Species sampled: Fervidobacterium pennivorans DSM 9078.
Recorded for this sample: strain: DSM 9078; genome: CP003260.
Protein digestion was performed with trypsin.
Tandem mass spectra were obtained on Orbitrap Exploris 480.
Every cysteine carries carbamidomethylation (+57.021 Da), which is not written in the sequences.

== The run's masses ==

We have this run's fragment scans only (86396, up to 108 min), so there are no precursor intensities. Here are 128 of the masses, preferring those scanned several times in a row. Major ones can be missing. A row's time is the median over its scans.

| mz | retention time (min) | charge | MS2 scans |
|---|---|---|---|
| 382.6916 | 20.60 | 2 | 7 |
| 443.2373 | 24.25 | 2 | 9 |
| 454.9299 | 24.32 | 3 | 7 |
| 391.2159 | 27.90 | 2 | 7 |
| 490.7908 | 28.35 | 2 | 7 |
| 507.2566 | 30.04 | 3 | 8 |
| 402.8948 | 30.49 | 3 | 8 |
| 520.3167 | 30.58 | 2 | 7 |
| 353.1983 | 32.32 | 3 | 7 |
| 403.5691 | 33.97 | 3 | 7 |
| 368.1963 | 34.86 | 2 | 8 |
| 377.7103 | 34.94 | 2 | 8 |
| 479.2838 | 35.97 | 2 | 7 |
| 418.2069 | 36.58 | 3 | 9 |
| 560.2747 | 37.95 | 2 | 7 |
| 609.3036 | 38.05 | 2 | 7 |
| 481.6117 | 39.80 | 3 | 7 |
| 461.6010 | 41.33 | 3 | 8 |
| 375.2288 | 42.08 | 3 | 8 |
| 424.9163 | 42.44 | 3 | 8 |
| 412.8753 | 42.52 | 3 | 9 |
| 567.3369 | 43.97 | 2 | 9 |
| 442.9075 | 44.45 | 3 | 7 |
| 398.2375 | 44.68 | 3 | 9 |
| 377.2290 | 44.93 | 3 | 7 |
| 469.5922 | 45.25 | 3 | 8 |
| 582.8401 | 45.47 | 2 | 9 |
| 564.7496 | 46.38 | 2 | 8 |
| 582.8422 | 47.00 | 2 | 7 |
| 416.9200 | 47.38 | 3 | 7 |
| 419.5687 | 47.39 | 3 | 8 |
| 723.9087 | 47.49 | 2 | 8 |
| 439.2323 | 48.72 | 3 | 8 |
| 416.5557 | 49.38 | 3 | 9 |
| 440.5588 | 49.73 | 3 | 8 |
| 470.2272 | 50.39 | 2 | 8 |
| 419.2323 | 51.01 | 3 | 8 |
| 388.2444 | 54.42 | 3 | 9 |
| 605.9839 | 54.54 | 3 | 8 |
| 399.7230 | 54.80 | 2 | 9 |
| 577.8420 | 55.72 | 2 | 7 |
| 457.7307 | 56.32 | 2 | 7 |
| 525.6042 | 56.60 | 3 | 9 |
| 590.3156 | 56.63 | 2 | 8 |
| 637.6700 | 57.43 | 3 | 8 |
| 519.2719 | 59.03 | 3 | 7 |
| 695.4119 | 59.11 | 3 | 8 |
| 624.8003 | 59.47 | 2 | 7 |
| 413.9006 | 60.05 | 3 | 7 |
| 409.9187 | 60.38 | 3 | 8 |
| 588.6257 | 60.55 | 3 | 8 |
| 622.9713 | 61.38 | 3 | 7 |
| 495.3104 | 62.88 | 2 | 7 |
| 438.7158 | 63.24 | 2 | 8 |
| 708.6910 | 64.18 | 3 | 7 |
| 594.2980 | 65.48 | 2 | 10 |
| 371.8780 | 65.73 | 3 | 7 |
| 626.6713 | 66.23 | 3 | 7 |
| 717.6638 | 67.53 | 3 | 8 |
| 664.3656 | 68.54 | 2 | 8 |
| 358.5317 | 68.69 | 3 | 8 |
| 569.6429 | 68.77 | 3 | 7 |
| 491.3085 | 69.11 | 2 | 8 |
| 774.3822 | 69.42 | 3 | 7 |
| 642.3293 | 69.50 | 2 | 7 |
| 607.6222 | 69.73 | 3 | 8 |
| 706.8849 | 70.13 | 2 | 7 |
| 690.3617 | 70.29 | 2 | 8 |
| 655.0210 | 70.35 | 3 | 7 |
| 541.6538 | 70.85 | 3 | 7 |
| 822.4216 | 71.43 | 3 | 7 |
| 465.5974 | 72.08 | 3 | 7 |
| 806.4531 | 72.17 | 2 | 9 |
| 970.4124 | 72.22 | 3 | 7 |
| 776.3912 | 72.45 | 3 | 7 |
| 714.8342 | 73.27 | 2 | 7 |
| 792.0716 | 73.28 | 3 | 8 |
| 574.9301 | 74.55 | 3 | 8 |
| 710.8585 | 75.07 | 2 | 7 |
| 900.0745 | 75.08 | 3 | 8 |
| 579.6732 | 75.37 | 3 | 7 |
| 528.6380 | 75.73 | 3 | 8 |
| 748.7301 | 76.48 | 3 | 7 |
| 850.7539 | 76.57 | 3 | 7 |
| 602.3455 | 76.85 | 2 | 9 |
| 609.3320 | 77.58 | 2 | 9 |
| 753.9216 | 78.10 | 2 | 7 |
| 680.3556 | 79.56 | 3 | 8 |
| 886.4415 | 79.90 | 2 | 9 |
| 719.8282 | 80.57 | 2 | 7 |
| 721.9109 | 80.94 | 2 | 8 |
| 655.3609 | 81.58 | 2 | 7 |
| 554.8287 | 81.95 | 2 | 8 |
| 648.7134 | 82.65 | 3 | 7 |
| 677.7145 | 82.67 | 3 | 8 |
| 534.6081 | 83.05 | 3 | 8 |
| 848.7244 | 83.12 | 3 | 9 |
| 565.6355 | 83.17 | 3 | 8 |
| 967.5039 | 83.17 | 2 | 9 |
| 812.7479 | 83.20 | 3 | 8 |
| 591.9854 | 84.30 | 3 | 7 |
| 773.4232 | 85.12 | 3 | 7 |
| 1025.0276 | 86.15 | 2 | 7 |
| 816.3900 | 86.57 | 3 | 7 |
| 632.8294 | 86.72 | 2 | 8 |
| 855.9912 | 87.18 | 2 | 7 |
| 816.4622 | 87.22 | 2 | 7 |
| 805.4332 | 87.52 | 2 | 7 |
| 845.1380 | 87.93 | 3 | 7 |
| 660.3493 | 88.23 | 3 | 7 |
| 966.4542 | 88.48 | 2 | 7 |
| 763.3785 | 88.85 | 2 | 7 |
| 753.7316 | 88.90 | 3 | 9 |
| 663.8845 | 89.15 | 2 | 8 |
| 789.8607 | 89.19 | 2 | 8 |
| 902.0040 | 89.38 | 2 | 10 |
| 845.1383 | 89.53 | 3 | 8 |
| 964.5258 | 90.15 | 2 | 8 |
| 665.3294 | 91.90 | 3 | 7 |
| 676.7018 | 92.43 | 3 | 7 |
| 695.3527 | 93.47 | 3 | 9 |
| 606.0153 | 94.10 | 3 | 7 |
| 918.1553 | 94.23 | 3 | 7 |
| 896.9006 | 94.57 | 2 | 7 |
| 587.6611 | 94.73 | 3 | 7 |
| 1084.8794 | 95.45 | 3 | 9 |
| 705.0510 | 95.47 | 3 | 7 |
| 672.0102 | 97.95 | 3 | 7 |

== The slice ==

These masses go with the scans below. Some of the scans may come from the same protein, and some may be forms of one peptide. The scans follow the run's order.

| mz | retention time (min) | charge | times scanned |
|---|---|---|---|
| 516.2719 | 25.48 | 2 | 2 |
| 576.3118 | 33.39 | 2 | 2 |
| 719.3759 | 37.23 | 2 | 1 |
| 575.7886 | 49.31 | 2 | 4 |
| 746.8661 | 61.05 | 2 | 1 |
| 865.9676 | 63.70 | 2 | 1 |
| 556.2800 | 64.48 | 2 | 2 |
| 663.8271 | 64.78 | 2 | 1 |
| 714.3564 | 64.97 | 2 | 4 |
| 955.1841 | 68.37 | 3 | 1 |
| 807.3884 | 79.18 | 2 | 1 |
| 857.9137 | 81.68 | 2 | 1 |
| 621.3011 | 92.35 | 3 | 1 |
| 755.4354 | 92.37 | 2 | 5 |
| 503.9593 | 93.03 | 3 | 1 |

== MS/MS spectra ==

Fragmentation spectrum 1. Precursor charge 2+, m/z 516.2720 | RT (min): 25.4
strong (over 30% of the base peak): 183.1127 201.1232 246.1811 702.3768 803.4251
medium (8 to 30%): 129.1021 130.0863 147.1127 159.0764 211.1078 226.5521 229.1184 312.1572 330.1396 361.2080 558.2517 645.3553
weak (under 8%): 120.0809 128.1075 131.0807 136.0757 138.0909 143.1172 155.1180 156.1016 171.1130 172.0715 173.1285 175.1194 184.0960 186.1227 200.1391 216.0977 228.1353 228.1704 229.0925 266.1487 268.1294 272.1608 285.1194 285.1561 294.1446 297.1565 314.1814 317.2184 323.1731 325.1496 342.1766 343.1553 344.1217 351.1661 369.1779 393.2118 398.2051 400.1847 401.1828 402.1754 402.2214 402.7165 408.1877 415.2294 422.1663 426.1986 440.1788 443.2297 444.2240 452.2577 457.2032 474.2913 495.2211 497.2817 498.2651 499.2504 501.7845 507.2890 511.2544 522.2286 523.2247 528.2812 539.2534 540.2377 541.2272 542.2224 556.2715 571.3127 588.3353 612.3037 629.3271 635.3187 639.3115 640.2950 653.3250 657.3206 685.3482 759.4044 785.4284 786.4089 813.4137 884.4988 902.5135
Likeliest peptide: EVTGGNIDVK
Chance of being right: 99%
Fragment ions: 147.1127 (y1); 246.1811 (y2); 361.2080 (y3); 474.2913 (y4); 588.3353 (y5); 645.3553 (y6); 702.3768 (y7); 803.4251 (y8); 229.1184 (b2); 558.2517 (b6); 129.1021 (y1-H2O); 130.0863 (y1-NH3); 228.1704 (y2-H2O); 571.3127 (y5-NH3); 685.3482 (y7-NH3); 393.2118 (y8-H2O++); 211.1078 (b2-H2O); 312.1572 (b3-H2O); 369.1779 (b4-H2O); 426.1986 (b5-H2O); 540.2377 (b6-H2O); 541.2272 (b6-NH3); 653.3250 (b7-H2O); 201.1232 (a2); 131.0807 (TG-CO internal); 159.0764 (TG internal); 172.0715 (GN internal); 200.1391 (NI-CO internal); 216.0977 (TGG internal); 228.1353 (NI internal); 229.0925 (GGN internal); 285.1561 (GNI internal); 330.1396 (TGGN internal); 342.1766 (GGNI internal); 400.1847 (GNID internal)

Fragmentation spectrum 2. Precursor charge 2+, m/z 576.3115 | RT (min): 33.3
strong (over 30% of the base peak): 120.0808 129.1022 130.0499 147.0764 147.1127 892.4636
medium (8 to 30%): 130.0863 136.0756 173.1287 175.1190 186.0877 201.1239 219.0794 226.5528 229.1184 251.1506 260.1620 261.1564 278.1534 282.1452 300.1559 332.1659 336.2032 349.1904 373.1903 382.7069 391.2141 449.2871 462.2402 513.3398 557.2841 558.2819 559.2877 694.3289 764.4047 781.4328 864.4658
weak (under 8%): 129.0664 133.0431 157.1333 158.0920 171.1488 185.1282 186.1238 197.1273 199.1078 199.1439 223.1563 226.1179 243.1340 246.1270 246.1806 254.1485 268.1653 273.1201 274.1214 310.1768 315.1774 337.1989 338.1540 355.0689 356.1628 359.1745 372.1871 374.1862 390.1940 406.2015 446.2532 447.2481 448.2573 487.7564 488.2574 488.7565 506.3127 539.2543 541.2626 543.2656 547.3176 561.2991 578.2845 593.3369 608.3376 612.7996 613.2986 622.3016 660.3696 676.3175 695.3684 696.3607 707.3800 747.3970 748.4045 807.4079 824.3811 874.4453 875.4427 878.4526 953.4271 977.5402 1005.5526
Likeliest peptide: VVHIGSNGQIQ
Chance of being right: 99%
Fragment ions: 147.0764 (y1); 260.1620 (y2); 559.2877 (y5); 199.1439 (b2); 336.2032 (b3); 449.2871 (b4); 506.3127 (b5); 593.3369 (b6); 707.3800 (b7); 764.4047 (b8); 382.7069 (b8++); 892.4636 (b9); 1005.5526 (b10); 129.0664 (y1-H2O); 130.0499 (y1-NH3); 243.1340 (y2-NH3); 874.4453 (b9-H2O); 875.4427 (b9-NH3); 171.1488 (a2); 864.4658 (a9); 372.1871 (IGSN internal)

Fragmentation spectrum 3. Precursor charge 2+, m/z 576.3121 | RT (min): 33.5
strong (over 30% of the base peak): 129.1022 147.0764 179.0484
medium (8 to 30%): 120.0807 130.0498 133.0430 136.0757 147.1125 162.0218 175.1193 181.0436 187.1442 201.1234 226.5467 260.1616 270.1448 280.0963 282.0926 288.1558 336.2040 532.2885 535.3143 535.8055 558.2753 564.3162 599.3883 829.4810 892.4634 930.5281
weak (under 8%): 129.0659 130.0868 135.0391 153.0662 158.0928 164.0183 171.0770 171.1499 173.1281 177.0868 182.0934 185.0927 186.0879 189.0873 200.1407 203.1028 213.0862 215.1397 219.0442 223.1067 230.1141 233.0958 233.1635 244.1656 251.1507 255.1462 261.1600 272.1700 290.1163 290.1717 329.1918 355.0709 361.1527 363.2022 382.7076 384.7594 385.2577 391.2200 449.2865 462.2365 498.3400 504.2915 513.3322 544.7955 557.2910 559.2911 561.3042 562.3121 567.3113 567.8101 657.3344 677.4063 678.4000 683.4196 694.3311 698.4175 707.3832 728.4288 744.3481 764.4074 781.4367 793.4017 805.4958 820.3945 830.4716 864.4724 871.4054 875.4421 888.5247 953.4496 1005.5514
The same precursor as scan 2 and at about the same time. Shared peaks include that scan's b7, b8, b8++, b9, b10, y1, y2 and y5.
Likeliest peptide: VVHIGSNGQIQ
Chance of being right: 99%
Fragment ions: 147.0764 (y1); 260.1616 (y2); 559.2911 (y5); 336.2040 (b3); 449.2865 (b4); 707.3832 (b7); 764.4074 (b8); 382.7076 (b8++); 892.4634 (b9); 1005.5514 (b10); 129.0659 (y1-H2O); 130.0498 (y1-NH3); 875.4421 (b9-NH3); 171.1499 (a2); 864.4724 (a9); 567.3113 (precursor-H2O++); 567.8101 (precursor-H2O++ isotope)

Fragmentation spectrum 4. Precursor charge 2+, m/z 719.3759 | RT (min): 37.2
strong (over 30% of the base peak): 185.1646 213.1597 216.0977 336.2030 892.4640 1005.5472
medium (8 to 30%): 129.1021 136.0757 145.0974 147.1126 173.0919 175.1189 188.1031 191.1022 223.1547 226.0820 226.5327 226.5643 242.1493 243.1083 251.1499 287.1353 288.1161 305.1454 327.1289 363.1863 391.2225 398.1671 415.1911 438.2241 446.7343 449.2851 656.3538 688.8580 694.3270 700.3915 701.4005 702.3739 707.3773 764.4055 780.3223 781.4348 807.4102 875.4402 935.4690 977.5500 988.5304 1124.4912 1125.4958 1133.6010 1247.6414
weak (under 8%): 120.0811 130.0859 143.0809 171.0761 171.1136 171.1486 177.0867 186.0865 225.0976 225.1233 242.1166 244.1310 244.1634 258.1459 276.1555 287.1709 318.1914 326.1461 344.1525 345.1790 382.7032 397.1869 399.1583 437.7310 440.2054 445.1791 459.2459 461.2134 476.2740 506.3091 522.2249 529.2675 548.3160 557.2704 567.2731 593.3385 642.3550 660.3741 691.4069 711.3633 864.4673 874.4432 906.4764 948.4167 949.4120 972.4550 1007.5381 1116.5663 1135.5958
Relative to scan 3, this peptide measures about 286.13 Da heavier. Recurring here: scan 3's b3, b4, b7, b8, b8++, b9 and b10.
Likeliest peptide: VVHIGSNGQIQNTA
Chance of being right: 99%
Fragment ions: 191.1022 (y2); 305.1454 (y3); 336.2030 (b3); 449.2851 (b4); 506.3091 (b5); 593.3385 (b6); 707.3773 (b7); 764.4055 (b8); 382.7032 (b8++); 892.4640 (b9); 446.7343 (b9++); 1005.5472 (b10); 1133.6010 (b11); 1247.6414 (b12); 173.0919 (y2-H2O); 287.1353 (y3-H2O); 288.1161 (y3-NH3); 415.1911 (y4-H2O); 529.2675 (y5-NH3); 318.1914 (b3-H2O); 874.4432 (b9-H2O); 875.4402 (b9-NH3); 437.7310 (b9-H2O++); 438.2241 (b9-NH3++); 988.5304 (b10-NH3); 1116.5663 (b11-NH3); 171.1486 (a2); 864.4673 (a9); 977.5500 (a10); 258.1459 (IGS internal)

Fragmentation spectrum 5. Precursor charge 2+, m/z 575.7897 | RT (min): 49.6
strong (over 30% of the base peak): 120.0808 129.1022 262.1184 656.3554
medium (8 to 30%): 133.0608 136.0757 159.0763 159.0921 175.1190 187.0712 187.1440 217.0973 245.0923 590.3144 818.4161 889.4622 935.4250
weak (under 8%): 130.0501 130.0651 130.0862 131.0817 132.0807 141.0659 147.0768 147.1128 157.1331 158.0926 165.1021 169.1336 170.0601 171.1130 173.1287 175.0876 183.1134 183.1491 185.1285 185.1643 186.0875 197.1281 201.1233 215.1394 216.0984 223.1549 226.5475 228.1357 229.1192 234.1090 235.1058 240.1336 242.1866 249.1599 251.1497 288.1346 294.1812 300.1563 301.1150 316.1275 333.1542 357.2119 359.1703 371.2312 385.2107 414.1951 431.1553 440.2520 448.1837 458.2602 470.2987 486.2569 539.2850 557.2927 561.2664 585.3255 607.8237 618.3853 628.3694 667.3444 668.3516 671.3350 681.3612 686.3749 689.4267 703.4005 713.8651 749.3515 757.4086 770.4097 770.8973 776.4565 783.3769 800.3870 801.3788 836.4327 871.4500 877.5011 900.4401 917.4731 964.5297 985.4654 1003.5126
Likeliest peptide: FNADIKEVTGG
Chance of being right: 99%
Fragment ions: 133.0608 (y2); 234.1090 (y3); 590.3144 (y6); 703.4005 (y7); 889.4622 (y9); 1003.5126 (y10); 262.1184 (b2); 333.1542 (b3); 448.1837 (b4); 561.2664 (b5); 917.4731 (b8); 216.0984 (y3-H2O); 686.3749 (y7-NH3); 871.4500 (y9-H2O); 245.0923 (b2-NH3); 316.1275 (b3-NH3); 431.1553 (b4-NH3); 800.3870 (b7-H2O); 801.3788 (b7-NH3); 900.4401 (b8-NH3); 300.1563 (ADI internal); 301.1150 (NAD internal); 357.2119 (DIK internal); 371.2312 (IKE internal); 414.1951 (NADI internal); 458.2602 (KEVT internal); 470.2987 (IKEV internal); 486.2569 (DIKE internal); 120.0808 (imm(F))

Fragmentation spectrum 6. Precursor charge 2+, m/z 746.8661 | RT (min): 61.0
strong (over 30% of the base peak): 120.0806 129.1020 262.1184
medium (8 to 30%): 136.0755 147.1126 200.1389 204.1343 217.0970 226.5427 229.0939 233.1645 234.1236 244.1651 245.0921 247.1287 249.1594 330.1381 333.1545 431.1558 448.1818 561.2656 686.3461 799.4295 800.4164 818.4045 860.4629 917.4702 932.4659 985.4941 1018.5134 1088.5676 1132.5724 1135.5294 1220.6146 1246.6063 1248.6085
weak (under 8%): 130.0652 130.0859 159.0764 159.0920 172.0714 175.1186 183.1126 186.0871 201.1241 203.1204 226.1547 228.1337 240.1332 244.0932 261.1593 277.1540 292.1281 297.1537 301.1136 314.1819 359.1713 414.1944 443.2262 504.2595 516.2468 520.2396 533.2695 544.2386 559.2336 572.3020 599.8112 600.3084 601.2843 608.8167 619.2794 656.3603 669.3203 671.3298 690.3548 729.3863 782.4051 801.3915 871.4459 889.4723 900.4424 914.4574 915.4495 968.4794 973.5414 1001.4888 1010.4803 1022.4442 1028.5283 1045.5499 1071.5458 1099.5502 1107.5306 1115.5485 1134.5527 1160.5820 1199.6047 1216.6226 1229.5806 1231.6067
Compared with scan 5, the neutral mass is about 342.15 Da heavier. Shared peaks include scan 5's b2, b3, b4, b5 and b8. Shifted by that mass: that scan's y6 to 932.4659 (y9 here), y7 to 1045.5499 (y10 here), y9 to 1231.6067 (y12 here).
Likeliest peptide: FNADIKEVTGGNID
Chance of being right: 98%
Fragment ions: 247.1287 (y2); 932.4659 (y9); 1045.5499 (y10); 1160.5820 (y11); 1231.6067 (y12); 262.1184 (b2); 333.1545 (b3); 448.1818 (b4); 561.2656 (b5); 818.4045 (b7); 917.4702 (b8); 1018.5134 (b9); 1132.5724 (b11); 1246.6063 (b12); 559.2336 (y6-NH3); 914.4574 (y9-H2O); 915.4495 (y9-NH3); 1028.5283 (y10-NH3); 245.0921 (b2-NH3); 431.1558 (b4-NH3); 544.2386 (b5-NH3); 900.4424 (b8-NH3); 1001.4888 (b9-NH3); 1229.5806 (b12-NH3); 234.1236 (a2); 533.2695 (a5); 889.4723 (a8); 159.0764 (TG internal); 172.0714 (GN internal); 183.1126 (VT-H2O internal); 186.0871 (NA internal); 200.1389 (NI-CO internal); 201.1241 (VT internal); 228.1337 (NI internal); 229.0939 (GGN internal); 301.1136 (NAD internal); 330.1381 (TGGN internal); 414.1944 (NADI internal); 120.0806 (imm(F))

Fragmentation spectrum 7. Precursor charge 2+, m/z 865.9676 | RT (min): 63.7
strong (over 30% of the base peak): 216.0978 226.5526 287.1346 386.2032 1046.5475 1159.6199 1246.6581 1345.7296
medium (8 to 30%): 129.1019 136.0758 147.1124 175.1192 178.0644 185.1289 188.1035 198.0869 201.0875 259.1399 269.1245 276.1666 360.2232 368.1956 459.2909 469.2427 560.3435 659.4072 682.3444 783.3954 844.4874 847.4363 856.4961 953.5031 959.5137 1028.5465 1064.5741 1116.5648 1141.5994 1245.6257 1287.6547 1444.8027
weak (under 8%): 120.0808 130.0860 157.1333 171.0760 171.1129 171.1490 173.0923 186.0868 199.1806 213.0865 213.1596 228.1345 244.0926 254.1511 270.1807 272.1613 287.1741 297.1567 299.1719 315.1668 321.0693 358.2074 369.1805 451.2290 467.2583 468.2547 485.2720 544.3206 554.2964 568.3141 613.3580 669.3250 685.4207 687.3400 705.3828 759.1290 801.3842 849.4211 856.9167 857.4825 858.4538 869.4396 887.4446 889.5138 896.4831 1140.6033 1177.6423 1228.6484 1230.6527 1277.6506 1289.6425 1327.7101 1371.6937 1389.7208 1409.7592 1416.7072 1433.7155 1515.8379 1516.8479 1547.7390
Likeliest peptide: NTAVVSISDGQVTVGGVK
Chance of being right: 99%
Fragment ions: 147.1124 (y1); 360.2232 (y4); 459.2909 (y5); 560.3435 (y6); 659.4072 (y7); 844.4874 (y9); 959.5137 (y10); 1046.5475 (y11); 1159.6199 (y12); 1246.6581 (y13); 1345.7296 (y14); 1444.8027 (y15); 1515.8379 (y16); 216.0978 (b2); 287.1346 (b3); 386.2032 (b4); 485.2720 (b5); 887.4446 (b9); 129.1019 (y1-H2O); 130.0860 (y1-NH3); 1228.6484 (y13-H2O); 1327.7101 (y14-H2O); 198.0869 (b2-H2O); 269.1245 (b3-H2O); 368.1956 (b4-H2O); 369.1805 (b4-NH3); 467.2583 (b5-H2O); 554.2964 (b6-H2O); 869.4396 (b9-H2O); 188.1035 (a2); 259.1399 (a3); 358.2074 (a4); 171.1129 (AV internal); 173.0923 (TA internal); 186.0868 (GQ internal); 228.1345 (QV internal); 254.1511 (TAV-H2O internal); 270.1807 (AVV internal); 272.1613 (TAV internal); 315.1668 (TVGG internal); 1516.8479 (y16 isotope)

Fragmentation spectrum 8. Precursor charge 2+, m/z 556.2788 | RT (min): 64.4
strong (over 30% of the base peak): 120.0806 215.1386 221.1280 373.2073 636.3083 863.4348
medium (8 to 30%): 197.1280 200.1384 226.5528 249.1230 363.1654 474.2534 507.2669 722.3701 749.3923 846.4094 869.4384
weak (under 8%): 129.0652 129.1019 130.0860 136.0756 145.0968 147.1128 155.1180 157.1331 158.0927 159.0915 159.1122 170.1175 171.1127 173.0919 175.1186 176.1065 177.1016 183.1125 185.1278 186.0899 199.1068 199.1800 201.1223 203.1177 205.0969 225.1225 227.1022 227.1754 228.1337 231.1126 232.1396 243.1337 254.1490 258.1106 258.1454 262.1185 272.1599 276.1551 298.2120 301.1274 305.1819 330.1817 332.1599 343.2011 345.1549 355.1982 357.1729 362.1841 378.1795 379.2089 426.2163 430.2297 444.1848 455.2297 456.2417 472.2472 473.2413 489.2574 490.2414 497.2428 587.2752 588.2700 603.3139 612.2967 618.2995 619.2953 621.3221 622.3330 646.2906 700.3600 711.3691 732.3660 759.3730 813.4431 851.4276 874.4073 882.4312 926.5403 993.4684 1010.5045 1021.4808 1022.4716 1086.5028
Likeliest peptide: TFNIEQFGR
Chance of being right: 99%
Fragment ions: 175.1186 (y1); 232.1396 (y2); 379.2089 (y3); 507.2669 (y4); 636.3083 (y5); 749.3923 (y6); 863.4348 (y7); 1010.5045 (y8); 249.1230 (b2); 363.1654 (b3); 158.0927 (y1-NH3); 362.1841 (y3-NH3); 489.2574 (y4-H2O); 490.2414 (y4-NH3); 618.2995 (y5-H2O); 732.3660 (y6-NH3); 846.4094 (y7-NH3); 993.4684 (y8-NH3); 497.2428 (y8-NH3++); 231.1126 (b2-H2O); 345.1549 (b3-H2O); 587.2752 (b5-H2O); 588.2700 (b5-NH3); 221.1280 (a2); 177.1016 (FG-CO internal); 200.1384 (NI-CO internal); 205.0969 (FG internal); 215.1386 (IE-CO internal); 225.1225 (IE-H2O internal); 228.1337 (NI internal); 243.1337 (IE internal); 262.1185 (FN internal); 120.0806 (imm(F))

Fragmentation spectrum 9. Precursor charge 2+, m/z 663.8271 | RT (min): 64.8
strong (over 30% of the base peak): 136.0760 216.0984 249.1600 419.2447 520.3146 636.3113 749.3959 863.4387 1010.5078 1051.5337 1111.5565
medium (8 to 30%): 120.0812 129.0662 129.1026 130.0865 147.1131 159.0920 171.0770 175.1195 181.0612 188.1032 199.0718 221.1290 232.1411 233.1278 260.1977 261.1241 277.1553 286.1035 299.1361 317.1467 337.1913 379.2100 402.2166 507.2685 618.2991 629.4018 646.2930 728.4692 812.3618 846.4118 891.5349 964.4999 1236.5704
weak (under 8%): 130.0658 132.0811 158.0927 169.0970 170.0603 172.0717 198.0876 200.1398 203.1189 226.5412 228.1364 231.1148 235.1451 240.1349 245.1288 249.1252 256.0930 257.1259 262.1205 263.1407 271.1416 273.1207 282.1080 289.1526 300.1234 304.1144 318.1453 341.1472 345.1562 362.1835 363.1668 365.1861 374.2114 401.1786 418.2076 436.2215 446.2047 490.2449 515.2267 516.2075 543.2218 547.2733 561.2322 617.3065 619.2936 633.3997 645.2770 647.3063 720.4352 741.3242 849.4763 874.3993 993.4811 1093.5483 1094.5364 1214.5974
Relative to scan 8, the neutral mass is about 215.10 Da heavier. The peaks in common include that scan's y1, y2, y3, y4, y5, y6, y7 and y8.
Likeliest peptide: TNTFNIEQFGR
Chance of being right: 99%
Fragment ions: 175.1195 (y1); 232.1411 (y2); 379.2100 (y3); 507.2685 (y4); 636.3113 (y5); 749.3959 (y6); 863.4387 (y7); 1010.5078 (y8); 1111.5565 (y9); 216.0984 (b2); 317.1467 (b3); 158.0927 (y1-NH3); 362.1835 (y3-NH3); 490.2449 (y4-NH3); 618.2991 (y5-H2O); 846.4118 (y7-NH3); 993.4811 (y8-NH3); 1093.5483 (y9-H2O); 1094.5364 (y9-NH3); 547.2733 (y9-H2O++); 198.0876 (b2-H2O); 199.0718 (b2-NH3); 299.1361 (b3-H2O); 300.1234 (b3-NH3); 446.2047 (b4-H2O); 561.2322 (b5-NH3); 188.1032 (a2); 289.1526 (a3); 200.1398 (NI-CO internal); 221.1290 (TF-CO internal); 228.1364 (NI internal); 231.1148 (TF-H2O internal); 249.1252 (TF internal); 262.1205 (FN internal); 345.1562 (NTF-H2O internal); 363.1668 (NTF internal); 120.0812 (imm(F))

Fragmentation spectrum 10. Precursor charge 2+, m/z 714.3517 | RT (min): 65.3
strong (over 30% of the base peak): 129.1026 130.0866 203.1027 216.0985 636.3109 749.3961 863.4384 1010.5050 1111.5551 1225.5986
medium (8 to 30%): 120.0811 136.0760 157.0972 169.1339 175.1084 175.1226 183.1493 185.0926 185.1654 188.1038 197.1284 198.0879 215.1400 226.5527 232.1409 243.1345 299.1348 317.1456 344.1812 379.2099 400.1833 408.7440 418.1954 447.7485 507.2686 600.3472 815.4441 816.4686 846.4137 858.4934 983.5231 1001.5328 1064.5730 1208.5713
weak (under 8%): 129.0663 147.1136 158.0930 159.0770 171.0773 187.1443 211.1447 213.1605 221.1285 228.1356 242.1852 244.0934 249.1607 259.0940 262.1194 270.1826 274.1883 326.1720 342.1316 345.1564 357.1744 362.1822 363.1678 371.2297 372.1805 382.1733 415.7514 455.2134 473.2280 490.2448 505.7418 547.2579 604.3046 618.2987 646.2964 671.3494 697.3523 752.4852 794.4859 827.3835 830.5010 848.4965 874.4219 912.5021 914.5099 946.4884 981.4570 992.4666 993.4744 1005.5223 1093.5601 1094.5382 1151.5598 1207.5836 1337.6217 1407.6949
Compared with scan 9, this peptide measures about 101.05 Da heavier. Shared peaks include scan 9's y2, y3, y4, y5, y6, y7, y8 and y9. Moved by the same mass: that scan's b2 to 317.1456 (b3 here), b3 to 418.1954 (b4 here).
Likeliest peptide: TTNTFNIEQFGR
Chance of being right: 99%
Fragment ions: 232.1409 (y2); 379.2099 (y3); 507.2686 (y4); 636.3109 (y5); 749.3961 (y6); 863.4384 (y7); 1010.5050 (y8); 1111.5551 (y9); 1225.5986 (y10); 203.1027 (b2); 317.1456 (b3); 418.1954 (b4); 158.0930 (y1-NH3); 362.1822 (y3-NH3); 490.2448 (y4-NH3); 618.2987 (y5-H2O); 846.4137 (y7-NH3); 993.4744 (y8-NH3); 1094.5382 (y9-NH3); 1207.5836 (y10-H2O); 1208.5713 (y10-NH3); 185.0926 (b2-H2O); 299.1348 (b3-H2O); 400.1833 (b4-H2O); 547.2579 (b5-H2O); 175.1084 (a2); 188.1038 (TN-CO internal); 198.0879 (TN-H2O internal); 215.1400 (IE-CO internal); 216.0985 (TN internal); 228.1356 (NI internal); 243.1345 (IE internal); 262.1194 (FN internal); 345.1564 (NTF-H2O internal); 363.1678 (NTF internal); 120.0811 (imm(F))

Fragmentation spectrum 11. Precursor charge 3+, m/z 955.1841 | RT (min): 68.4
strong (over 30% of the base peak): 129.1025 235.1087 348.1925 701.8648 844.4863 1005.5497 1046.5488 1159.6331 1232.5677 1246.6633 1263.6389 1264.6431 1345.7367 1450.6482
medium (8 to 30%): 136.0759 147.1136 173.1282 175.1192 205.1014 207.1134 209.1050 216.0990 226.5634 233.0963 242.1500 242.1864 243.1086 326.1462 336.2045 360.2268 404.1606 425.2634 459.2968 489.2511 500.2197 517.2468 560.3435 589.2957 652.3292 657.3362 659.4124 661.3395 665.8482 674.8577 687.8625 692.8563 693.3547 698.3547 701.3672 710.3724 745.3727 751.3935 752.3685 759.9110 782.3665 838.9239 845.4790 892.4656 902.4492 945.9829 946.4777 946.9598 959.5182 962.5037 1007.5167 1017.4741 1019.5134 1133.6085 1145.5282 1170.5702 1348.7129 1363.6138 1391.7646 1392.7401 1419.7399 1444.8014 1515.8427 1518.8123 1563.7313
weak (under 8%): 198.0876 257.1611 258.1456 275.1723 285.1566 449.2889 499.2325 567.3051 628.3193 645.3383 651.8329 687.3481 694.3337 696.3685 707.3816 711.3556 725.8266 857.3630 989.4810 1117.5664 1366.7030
Compared with scan 7, this peptide measures about 1132.61 Da heavier. Recurring here: scan 7's y9, y10, y11, y12, y13, y14, y15 and y16. Moved by the same mass: that scan's b2 to 1348.7129 (b13 here), b3 to 1419.7399 (b14 here), b4 to 1518.8123 (b15 here).
Likeliest peptide: VVHIGSNGQIQNTAVVSISDGQVTVGGVK
Chance of being right: 99%
Fragment ions: 147.1136 (y1); 360.2268 (y4); 459.2968 (y5); 560.3435 (y6); 659.4124 (y7); 844.4863 (y9); 959.5182 (y10); 1046.5488 (y11); 1159.6331 (y12); 1246.6633 (y13); 1345.7367 (y14); 1444.8014 (y15); 1515.8427 (y16); 336.2045 (b3); 449.2889 (b4); 707.3816 (b7); 892.4656 (b9); 1005.5497 (b10); 1133.6085 (b11); 567.3051 (b11++); 1348.7129 (b13); 674.8577 (b13++); 1419.7399 (b14); 710.3724 (b14++); 1518.8123 (b15); 759.9110 (b15++); 129.1025 (y1-H2O); 665.8482 (b13-H2O++); 701.3672 (b14-H2O++); 701.8648 (b14-NH3++); 751.3935 (b15-NH3++); 258.1456 (IGS internal); 285.1566 (GQV internal)

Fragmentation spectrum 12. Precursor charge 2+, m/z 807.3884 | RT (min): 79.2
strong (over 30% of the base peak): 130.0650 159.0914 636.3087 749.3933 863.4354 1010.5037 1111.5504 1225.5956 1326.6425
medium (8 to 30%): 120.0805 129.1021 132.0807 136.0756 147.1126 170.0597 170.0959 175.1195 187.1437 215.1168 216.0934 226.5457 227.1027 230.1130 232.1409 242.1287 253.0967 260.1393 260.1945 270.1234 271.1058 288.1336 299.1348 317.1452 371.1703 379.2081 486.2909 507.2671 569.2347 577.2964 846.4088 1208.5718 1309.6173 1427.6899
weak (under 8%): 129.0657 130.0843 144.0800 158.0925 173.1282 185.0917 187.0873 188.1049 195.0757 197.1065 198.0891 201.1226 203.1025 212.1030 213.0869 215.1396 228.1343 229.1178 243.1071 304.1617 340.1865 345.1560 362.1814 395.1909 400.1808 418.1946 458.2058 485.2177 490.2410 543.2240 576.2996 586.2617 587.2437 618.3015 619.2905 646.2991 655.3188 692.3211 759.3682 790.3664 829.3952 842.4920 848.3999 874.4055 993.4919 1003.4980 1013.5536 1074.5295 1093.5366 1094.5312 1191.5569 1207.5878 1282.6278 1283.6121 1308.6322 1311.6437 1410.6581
Compared with scan 10, the neutral mass is about 186.07 Da heavier. Shared peaks include scan 10's y3, y4, y5, y6, y7, y8, y9 and y10.
Likeliest peptide: WTTNTFNIEQFGR
Chance of being right: 99%
Fragment ions: 175.1195 (y1); 232.1409 (y2); 379.2081 (y3); 507.2671 (y4); 636.3087 (y5); 749.3933 (y6); 863.4354 (y7); 1010.5037 (y8); 1111.5504 (y9); 1225.5956 (y10); 1326.6425 (y11); 1427.6899 (y12); 288.1336 (b2); 158.0925 (y1-NH3); 215.1168 (y2-NH3); 362.1814 (y3-NH3); 490.2410 (y4-NH3); 618.3015 (y5-H2O); 846.4088 (y7-NH3); 1093.5366 (y9-H2O); 1094.5312 (y9-NH3); 1207.5878 (y10-H2O); 1208.5718 (y10-NH3); 1308.6322 (y11-H2O); 1309.6173 (y11-NH3); 1410.6581 (y12-NH3); 270.1234 (b2-H2O); 371.1703 (b3-H2O); 485.2177 (b4-H2O); 586.2617 (b5-H2O); 587.2437 (b5-NH3); 260.1393 (a2); 185.0917 (TT-H2O internal); 203.1025 (TT internal); 228.1343 (NI internal); 299.1348 (TTN-H2O internal); 317.1452 (TTN internal); 418.1946 (TTNT internal); 120.0805 (imm(F)); 159.0914 (imm(W))

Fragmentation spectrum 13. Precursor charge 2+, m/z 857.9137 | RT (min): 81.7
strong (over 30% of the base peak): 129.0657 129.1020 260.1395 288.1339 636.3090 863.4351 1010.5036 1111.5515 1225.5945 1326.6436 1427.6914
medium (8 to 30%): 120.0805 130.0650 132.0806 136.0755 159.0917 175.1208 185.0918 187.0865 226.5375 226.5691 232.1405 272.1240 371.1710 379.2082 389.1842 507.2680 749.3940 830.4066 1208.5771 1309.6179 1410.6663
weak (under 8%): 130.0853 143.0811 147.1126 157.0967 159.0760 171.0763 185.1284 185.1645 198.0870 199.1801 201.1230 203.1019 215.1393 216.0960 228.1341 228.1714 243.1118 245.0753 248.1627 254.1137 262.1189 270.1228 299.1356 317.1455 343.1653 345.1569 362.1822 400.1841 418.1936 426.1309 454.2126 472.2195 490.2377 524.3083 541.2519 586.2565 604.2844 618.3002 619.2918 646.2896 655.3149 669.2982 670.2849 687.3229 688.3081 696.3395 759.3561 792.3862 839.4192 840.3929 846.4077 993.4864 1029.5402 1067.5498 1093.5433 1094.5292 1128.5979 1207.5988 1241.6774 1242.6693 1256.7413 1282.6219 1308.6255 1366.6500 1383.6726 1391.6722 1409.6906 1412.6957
Relative to scan 12, the neutral mass is about 101.05 Da heavier. Shared peaks include scan 12's y5, y6, y7, y8, y9, y10, y11 and y12. Moved by the same mass: scan 12's b2 to 389.1842 (b3 here).
Likeliest peptide: TWTTNTFNIEQFGR
Chance of being right: 99%
Fragment ions: 175.1208 (y1); 232.1405 (y2); 379.2082 (y3); 507.2680 (y4); 636.3090 (y5); 749.3940 (y6); 863.4351 (y7); 1010.5036 (y8); 1111.5515 (y9); 1225.5945 (y10); 1326.6436 (y11); 1427.6914 (y12); 288.1339 (b2); 389.1842 (b3); 362.1822 (y3-NH3); 618.3002 (y5-H2O); 846.4077 (y7-NH3); 993.4864 (y8-NH3); 1093.5433 (y9-H2O); 1094.5292 (y9-NH3); 1308.6255 (y11-H2O); 1309.6179 (y11-NH3); 655.3149 (y11-NH3++); 1409.6906 (y12-H2O); 1410.6663 (y12-NH3); 270.1228 (b2-H2O); 371.1710 (b3-H2O); 472.2195 (b4-H2O); 586.2565 (b5-H2O); 260.1395 (a2); 185.0918 (TT-H2O internal); 198.0870 (TN-H2O internal); 203.1019 (TT internal); 216.0960 (TN internal); 228.1341 (NI internal); 262.1189 (FN internal); 299.1356 (TTN-H2O internal); 317.1455 (TTN internal); 418.1936 (TTNT internal); 120.0805 (imm(F)); 159.0917 (imm(W))

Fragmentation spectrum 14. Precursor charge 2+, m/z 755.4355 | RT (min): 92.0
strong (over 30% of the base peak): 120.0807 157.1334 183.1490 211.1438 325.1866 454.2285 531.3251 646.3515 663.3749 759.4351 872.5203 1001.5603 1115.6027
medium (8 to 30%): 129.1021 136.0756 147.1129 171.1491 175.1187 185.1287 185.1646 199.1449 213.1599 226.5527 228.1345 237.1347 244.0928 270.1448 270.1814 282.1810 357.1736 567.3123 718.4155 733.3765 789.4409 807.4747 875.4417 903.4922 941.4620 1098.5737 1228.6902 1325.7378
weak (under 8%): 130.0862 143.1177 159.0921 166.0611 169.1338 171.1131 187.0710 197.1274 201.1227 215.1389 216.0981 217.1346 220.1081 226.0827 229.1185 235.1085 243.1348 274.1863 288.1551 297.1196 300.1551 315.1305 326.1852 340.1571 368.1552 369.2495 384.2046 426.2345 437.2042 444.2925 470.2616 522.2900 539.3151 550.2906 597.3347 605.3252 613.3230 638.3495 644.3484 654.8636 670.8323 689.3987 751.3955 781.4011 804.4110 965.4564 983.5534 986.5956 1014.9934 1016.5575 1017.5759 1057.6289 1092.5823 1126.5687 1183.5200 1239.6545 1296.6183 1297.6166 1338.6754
Likeliest peptide: ALPLNEIIDSAVVR
Chance of being right: 99%
Fragment ions: 175.1187 (y1); 274.1863 (y2); 444.2925 (y4); 531.3251 (y5); 646.3515 (y6); 759.4351 (y7); 872.5203 (y8); 1001.5603 (y9); 1115.6027 (y10); 1228.6902 (y11); 1325.7378 (y12); 663.3749 (y12++); 185.1287 (b2); 282.1810 (b3); 638.3495 (b6); 983.5534 (y9-H2O); 1098.5737 (y10-NH3); 654.8636 (y12-NH3++); 157.1334 (a2); 143.1177 (AV-CO internal); 171.1131 (AV internal); 171.1491 (VV-CO internal); 183.1490 (LP-CO internal); 199.1449 (VV internal); 201.1227 (ID-CO internal); 211.1438 (LP internal); 215.1389 (EI-CO internal); 216.0981 (NE-CO internal); 226.0827 (NE-H2O internal); 228.1345 (LN internal); 229.1185 (ID internal); 243.1348 (EI internal); 244.0928 (NE internal); 270.1814 (AVV internal); 325.1866 (PLN internal); 357.1736 (LNE internal); 454.2285 (PLNE internal); 470.2616 (LNEI internal); 567.3123 (PLNEI internal)

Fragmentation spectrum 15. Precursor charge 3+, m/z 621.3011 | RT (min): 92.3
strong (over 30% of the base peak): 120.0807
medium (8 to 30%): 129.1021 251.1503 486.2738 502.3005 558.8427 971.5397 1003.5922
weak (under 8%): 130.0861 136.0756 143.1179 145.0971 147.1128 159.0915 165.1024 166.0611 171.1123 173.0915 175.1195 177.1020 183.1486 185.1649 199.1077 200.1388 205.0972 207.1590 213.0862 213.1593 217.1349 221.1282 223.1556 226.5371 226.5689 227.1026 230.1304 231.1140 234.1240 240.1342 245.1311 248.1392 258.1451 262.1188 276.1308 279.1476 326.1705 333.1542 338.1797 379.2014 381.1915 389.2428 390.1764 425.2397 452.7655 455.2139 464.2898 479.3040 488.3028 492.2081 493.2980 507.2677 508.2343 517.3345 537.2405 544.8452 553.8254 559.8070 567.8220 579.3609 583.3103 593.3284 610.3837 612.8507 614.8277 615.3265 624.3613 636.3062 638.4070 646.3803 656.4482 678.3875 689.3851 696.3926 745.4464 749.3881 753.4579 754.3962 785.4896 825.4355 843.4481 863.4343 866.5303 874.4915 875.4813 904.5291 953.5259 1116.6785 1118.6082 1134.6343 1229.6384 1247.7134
Against scan 13, the neutral mass is about 147.07 Da heavier. Recurring here: that scan's y1, y3, y4, y5, y6 and y7.
Likeliest peptide: FTWTTNTFNIEQFGR
Chance of being right: 90%
Fragment ions: 175.1195 (y1); 379.2014 (y3); 507.2677 (y4); 636.3062 (y5); 749.3881 (y6); 863.4343 (y7); 231.1140 (b2-H2O); 221.1282 (a2); 333.1542 (QFG internal); 120.0807 (imm(F)); 159.0915 (imm(W))

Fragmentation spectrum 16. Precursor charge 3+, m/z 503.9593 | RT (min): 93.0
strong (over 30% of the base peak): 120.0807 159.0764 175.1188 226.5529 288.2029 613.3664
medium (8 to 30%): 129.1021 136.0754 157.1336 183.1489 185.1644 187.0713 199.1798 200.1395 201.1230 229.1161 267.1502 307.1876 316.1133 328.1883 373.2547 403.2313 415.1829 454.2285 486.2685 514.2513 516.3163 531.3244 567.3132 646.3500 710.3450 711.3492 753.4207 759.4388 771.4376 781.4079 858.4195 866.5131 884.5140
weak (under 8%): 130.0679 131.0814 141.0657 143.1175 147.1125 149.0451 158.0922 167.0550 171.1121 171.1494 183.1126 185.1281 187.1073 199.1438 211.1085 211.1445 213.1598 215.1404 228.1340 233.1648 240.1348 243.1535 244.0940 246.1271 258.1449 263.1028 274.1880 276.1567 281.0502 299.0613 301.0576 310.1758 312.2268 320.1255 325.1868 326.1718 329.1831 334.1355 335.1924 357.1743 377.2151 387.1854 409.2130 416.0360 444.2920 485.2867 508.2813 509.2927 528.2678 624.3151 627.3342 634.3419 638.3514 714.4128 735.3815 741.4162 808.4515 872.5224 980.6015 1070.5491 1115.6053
Same neutral mass as scan 14, at another charge. The peaks in common include that scan's y1, y2, y4, y5, y6, y7, y8 and y10.
Likeliest peptide: ALPLNEIIDSAVVR
Chance of being right: 90%
Fragment ions: 175.1188 (y1); 274.1880 (y2); 373.2547 (y3); 444.2920 (y4); 531.3244 (y5); 646.3500 (y6); 759.4388 (y7); 872.5224 (y8); 1115.6053 (y10); 185.1281 (b2); 638.3514 (b6); 158.0922 (y1-NH3); 741.4162 (y7-H2O); 157.1336 (a2)

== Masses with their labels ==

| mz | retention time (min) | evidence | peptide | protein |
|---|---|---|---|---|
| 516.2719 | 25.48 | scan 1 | EVTGGNIDVK | Flagellin (H9UEF6) |
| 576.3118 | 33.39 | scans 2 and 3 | VVHIGSNGQIQ | Flagellin (H9UEF6) |
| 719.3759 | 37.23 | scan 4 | VVHIGSNGQIQNTA | Flagellin (H9UEF6) |
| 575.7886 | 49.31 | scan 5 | FNADIKEVTGG | Flagellin (H9UEF6) |
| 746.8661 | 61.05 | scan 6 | FNADIKEVTGGNID | Flagellin (H9UEF6) |
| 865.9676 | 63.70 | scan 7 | NTAVVSISDGQVTVGGVK | Flagellin (H9UEF6) |
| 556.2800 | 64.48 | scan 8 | TFNIEQFGR | Flagellin (H9UEF6) |
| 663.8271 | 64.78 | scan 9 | TNTFNIEQFGR | Flagellin (H9UEF6) |
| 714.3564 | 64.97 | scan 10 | TTNTFNIEQFGR | Flagellin (H9UEF6) |
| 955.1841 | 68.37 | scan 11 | VVHIGSNGQIQNTAVVSISDGQVTVGGVK | Flagellin (H9UEF6) |
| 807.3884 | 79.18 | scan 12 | WTTNTFNIEQFGR | Flagellin (H9UEF6) |
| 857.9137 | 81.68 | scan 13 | TWTTNTFNIEQFGR | Flagellin (H9UEF6) |
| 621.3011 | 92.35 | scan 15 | FTWTTNTFNIEQFGR | Flagellin (H9UEF6) |
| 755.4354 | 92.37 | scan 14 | ALPLNEIIDSAVVR | Flagellin (H9UEF6) |
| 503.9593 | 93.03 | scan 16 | ALPLNEIIDSAVVR | Flagellin (H9UEF6) |

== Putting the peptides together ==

- Scans 1, 2, 3, 4, 5, 6, 7, 8, 9, 10, 11, 12, 13, 14, 15 and 16: 14 peptides of Flagellin (Ferpe_1849, H9UEF6). These scans cover residues 145-160 and 191-248 of its 388 residues.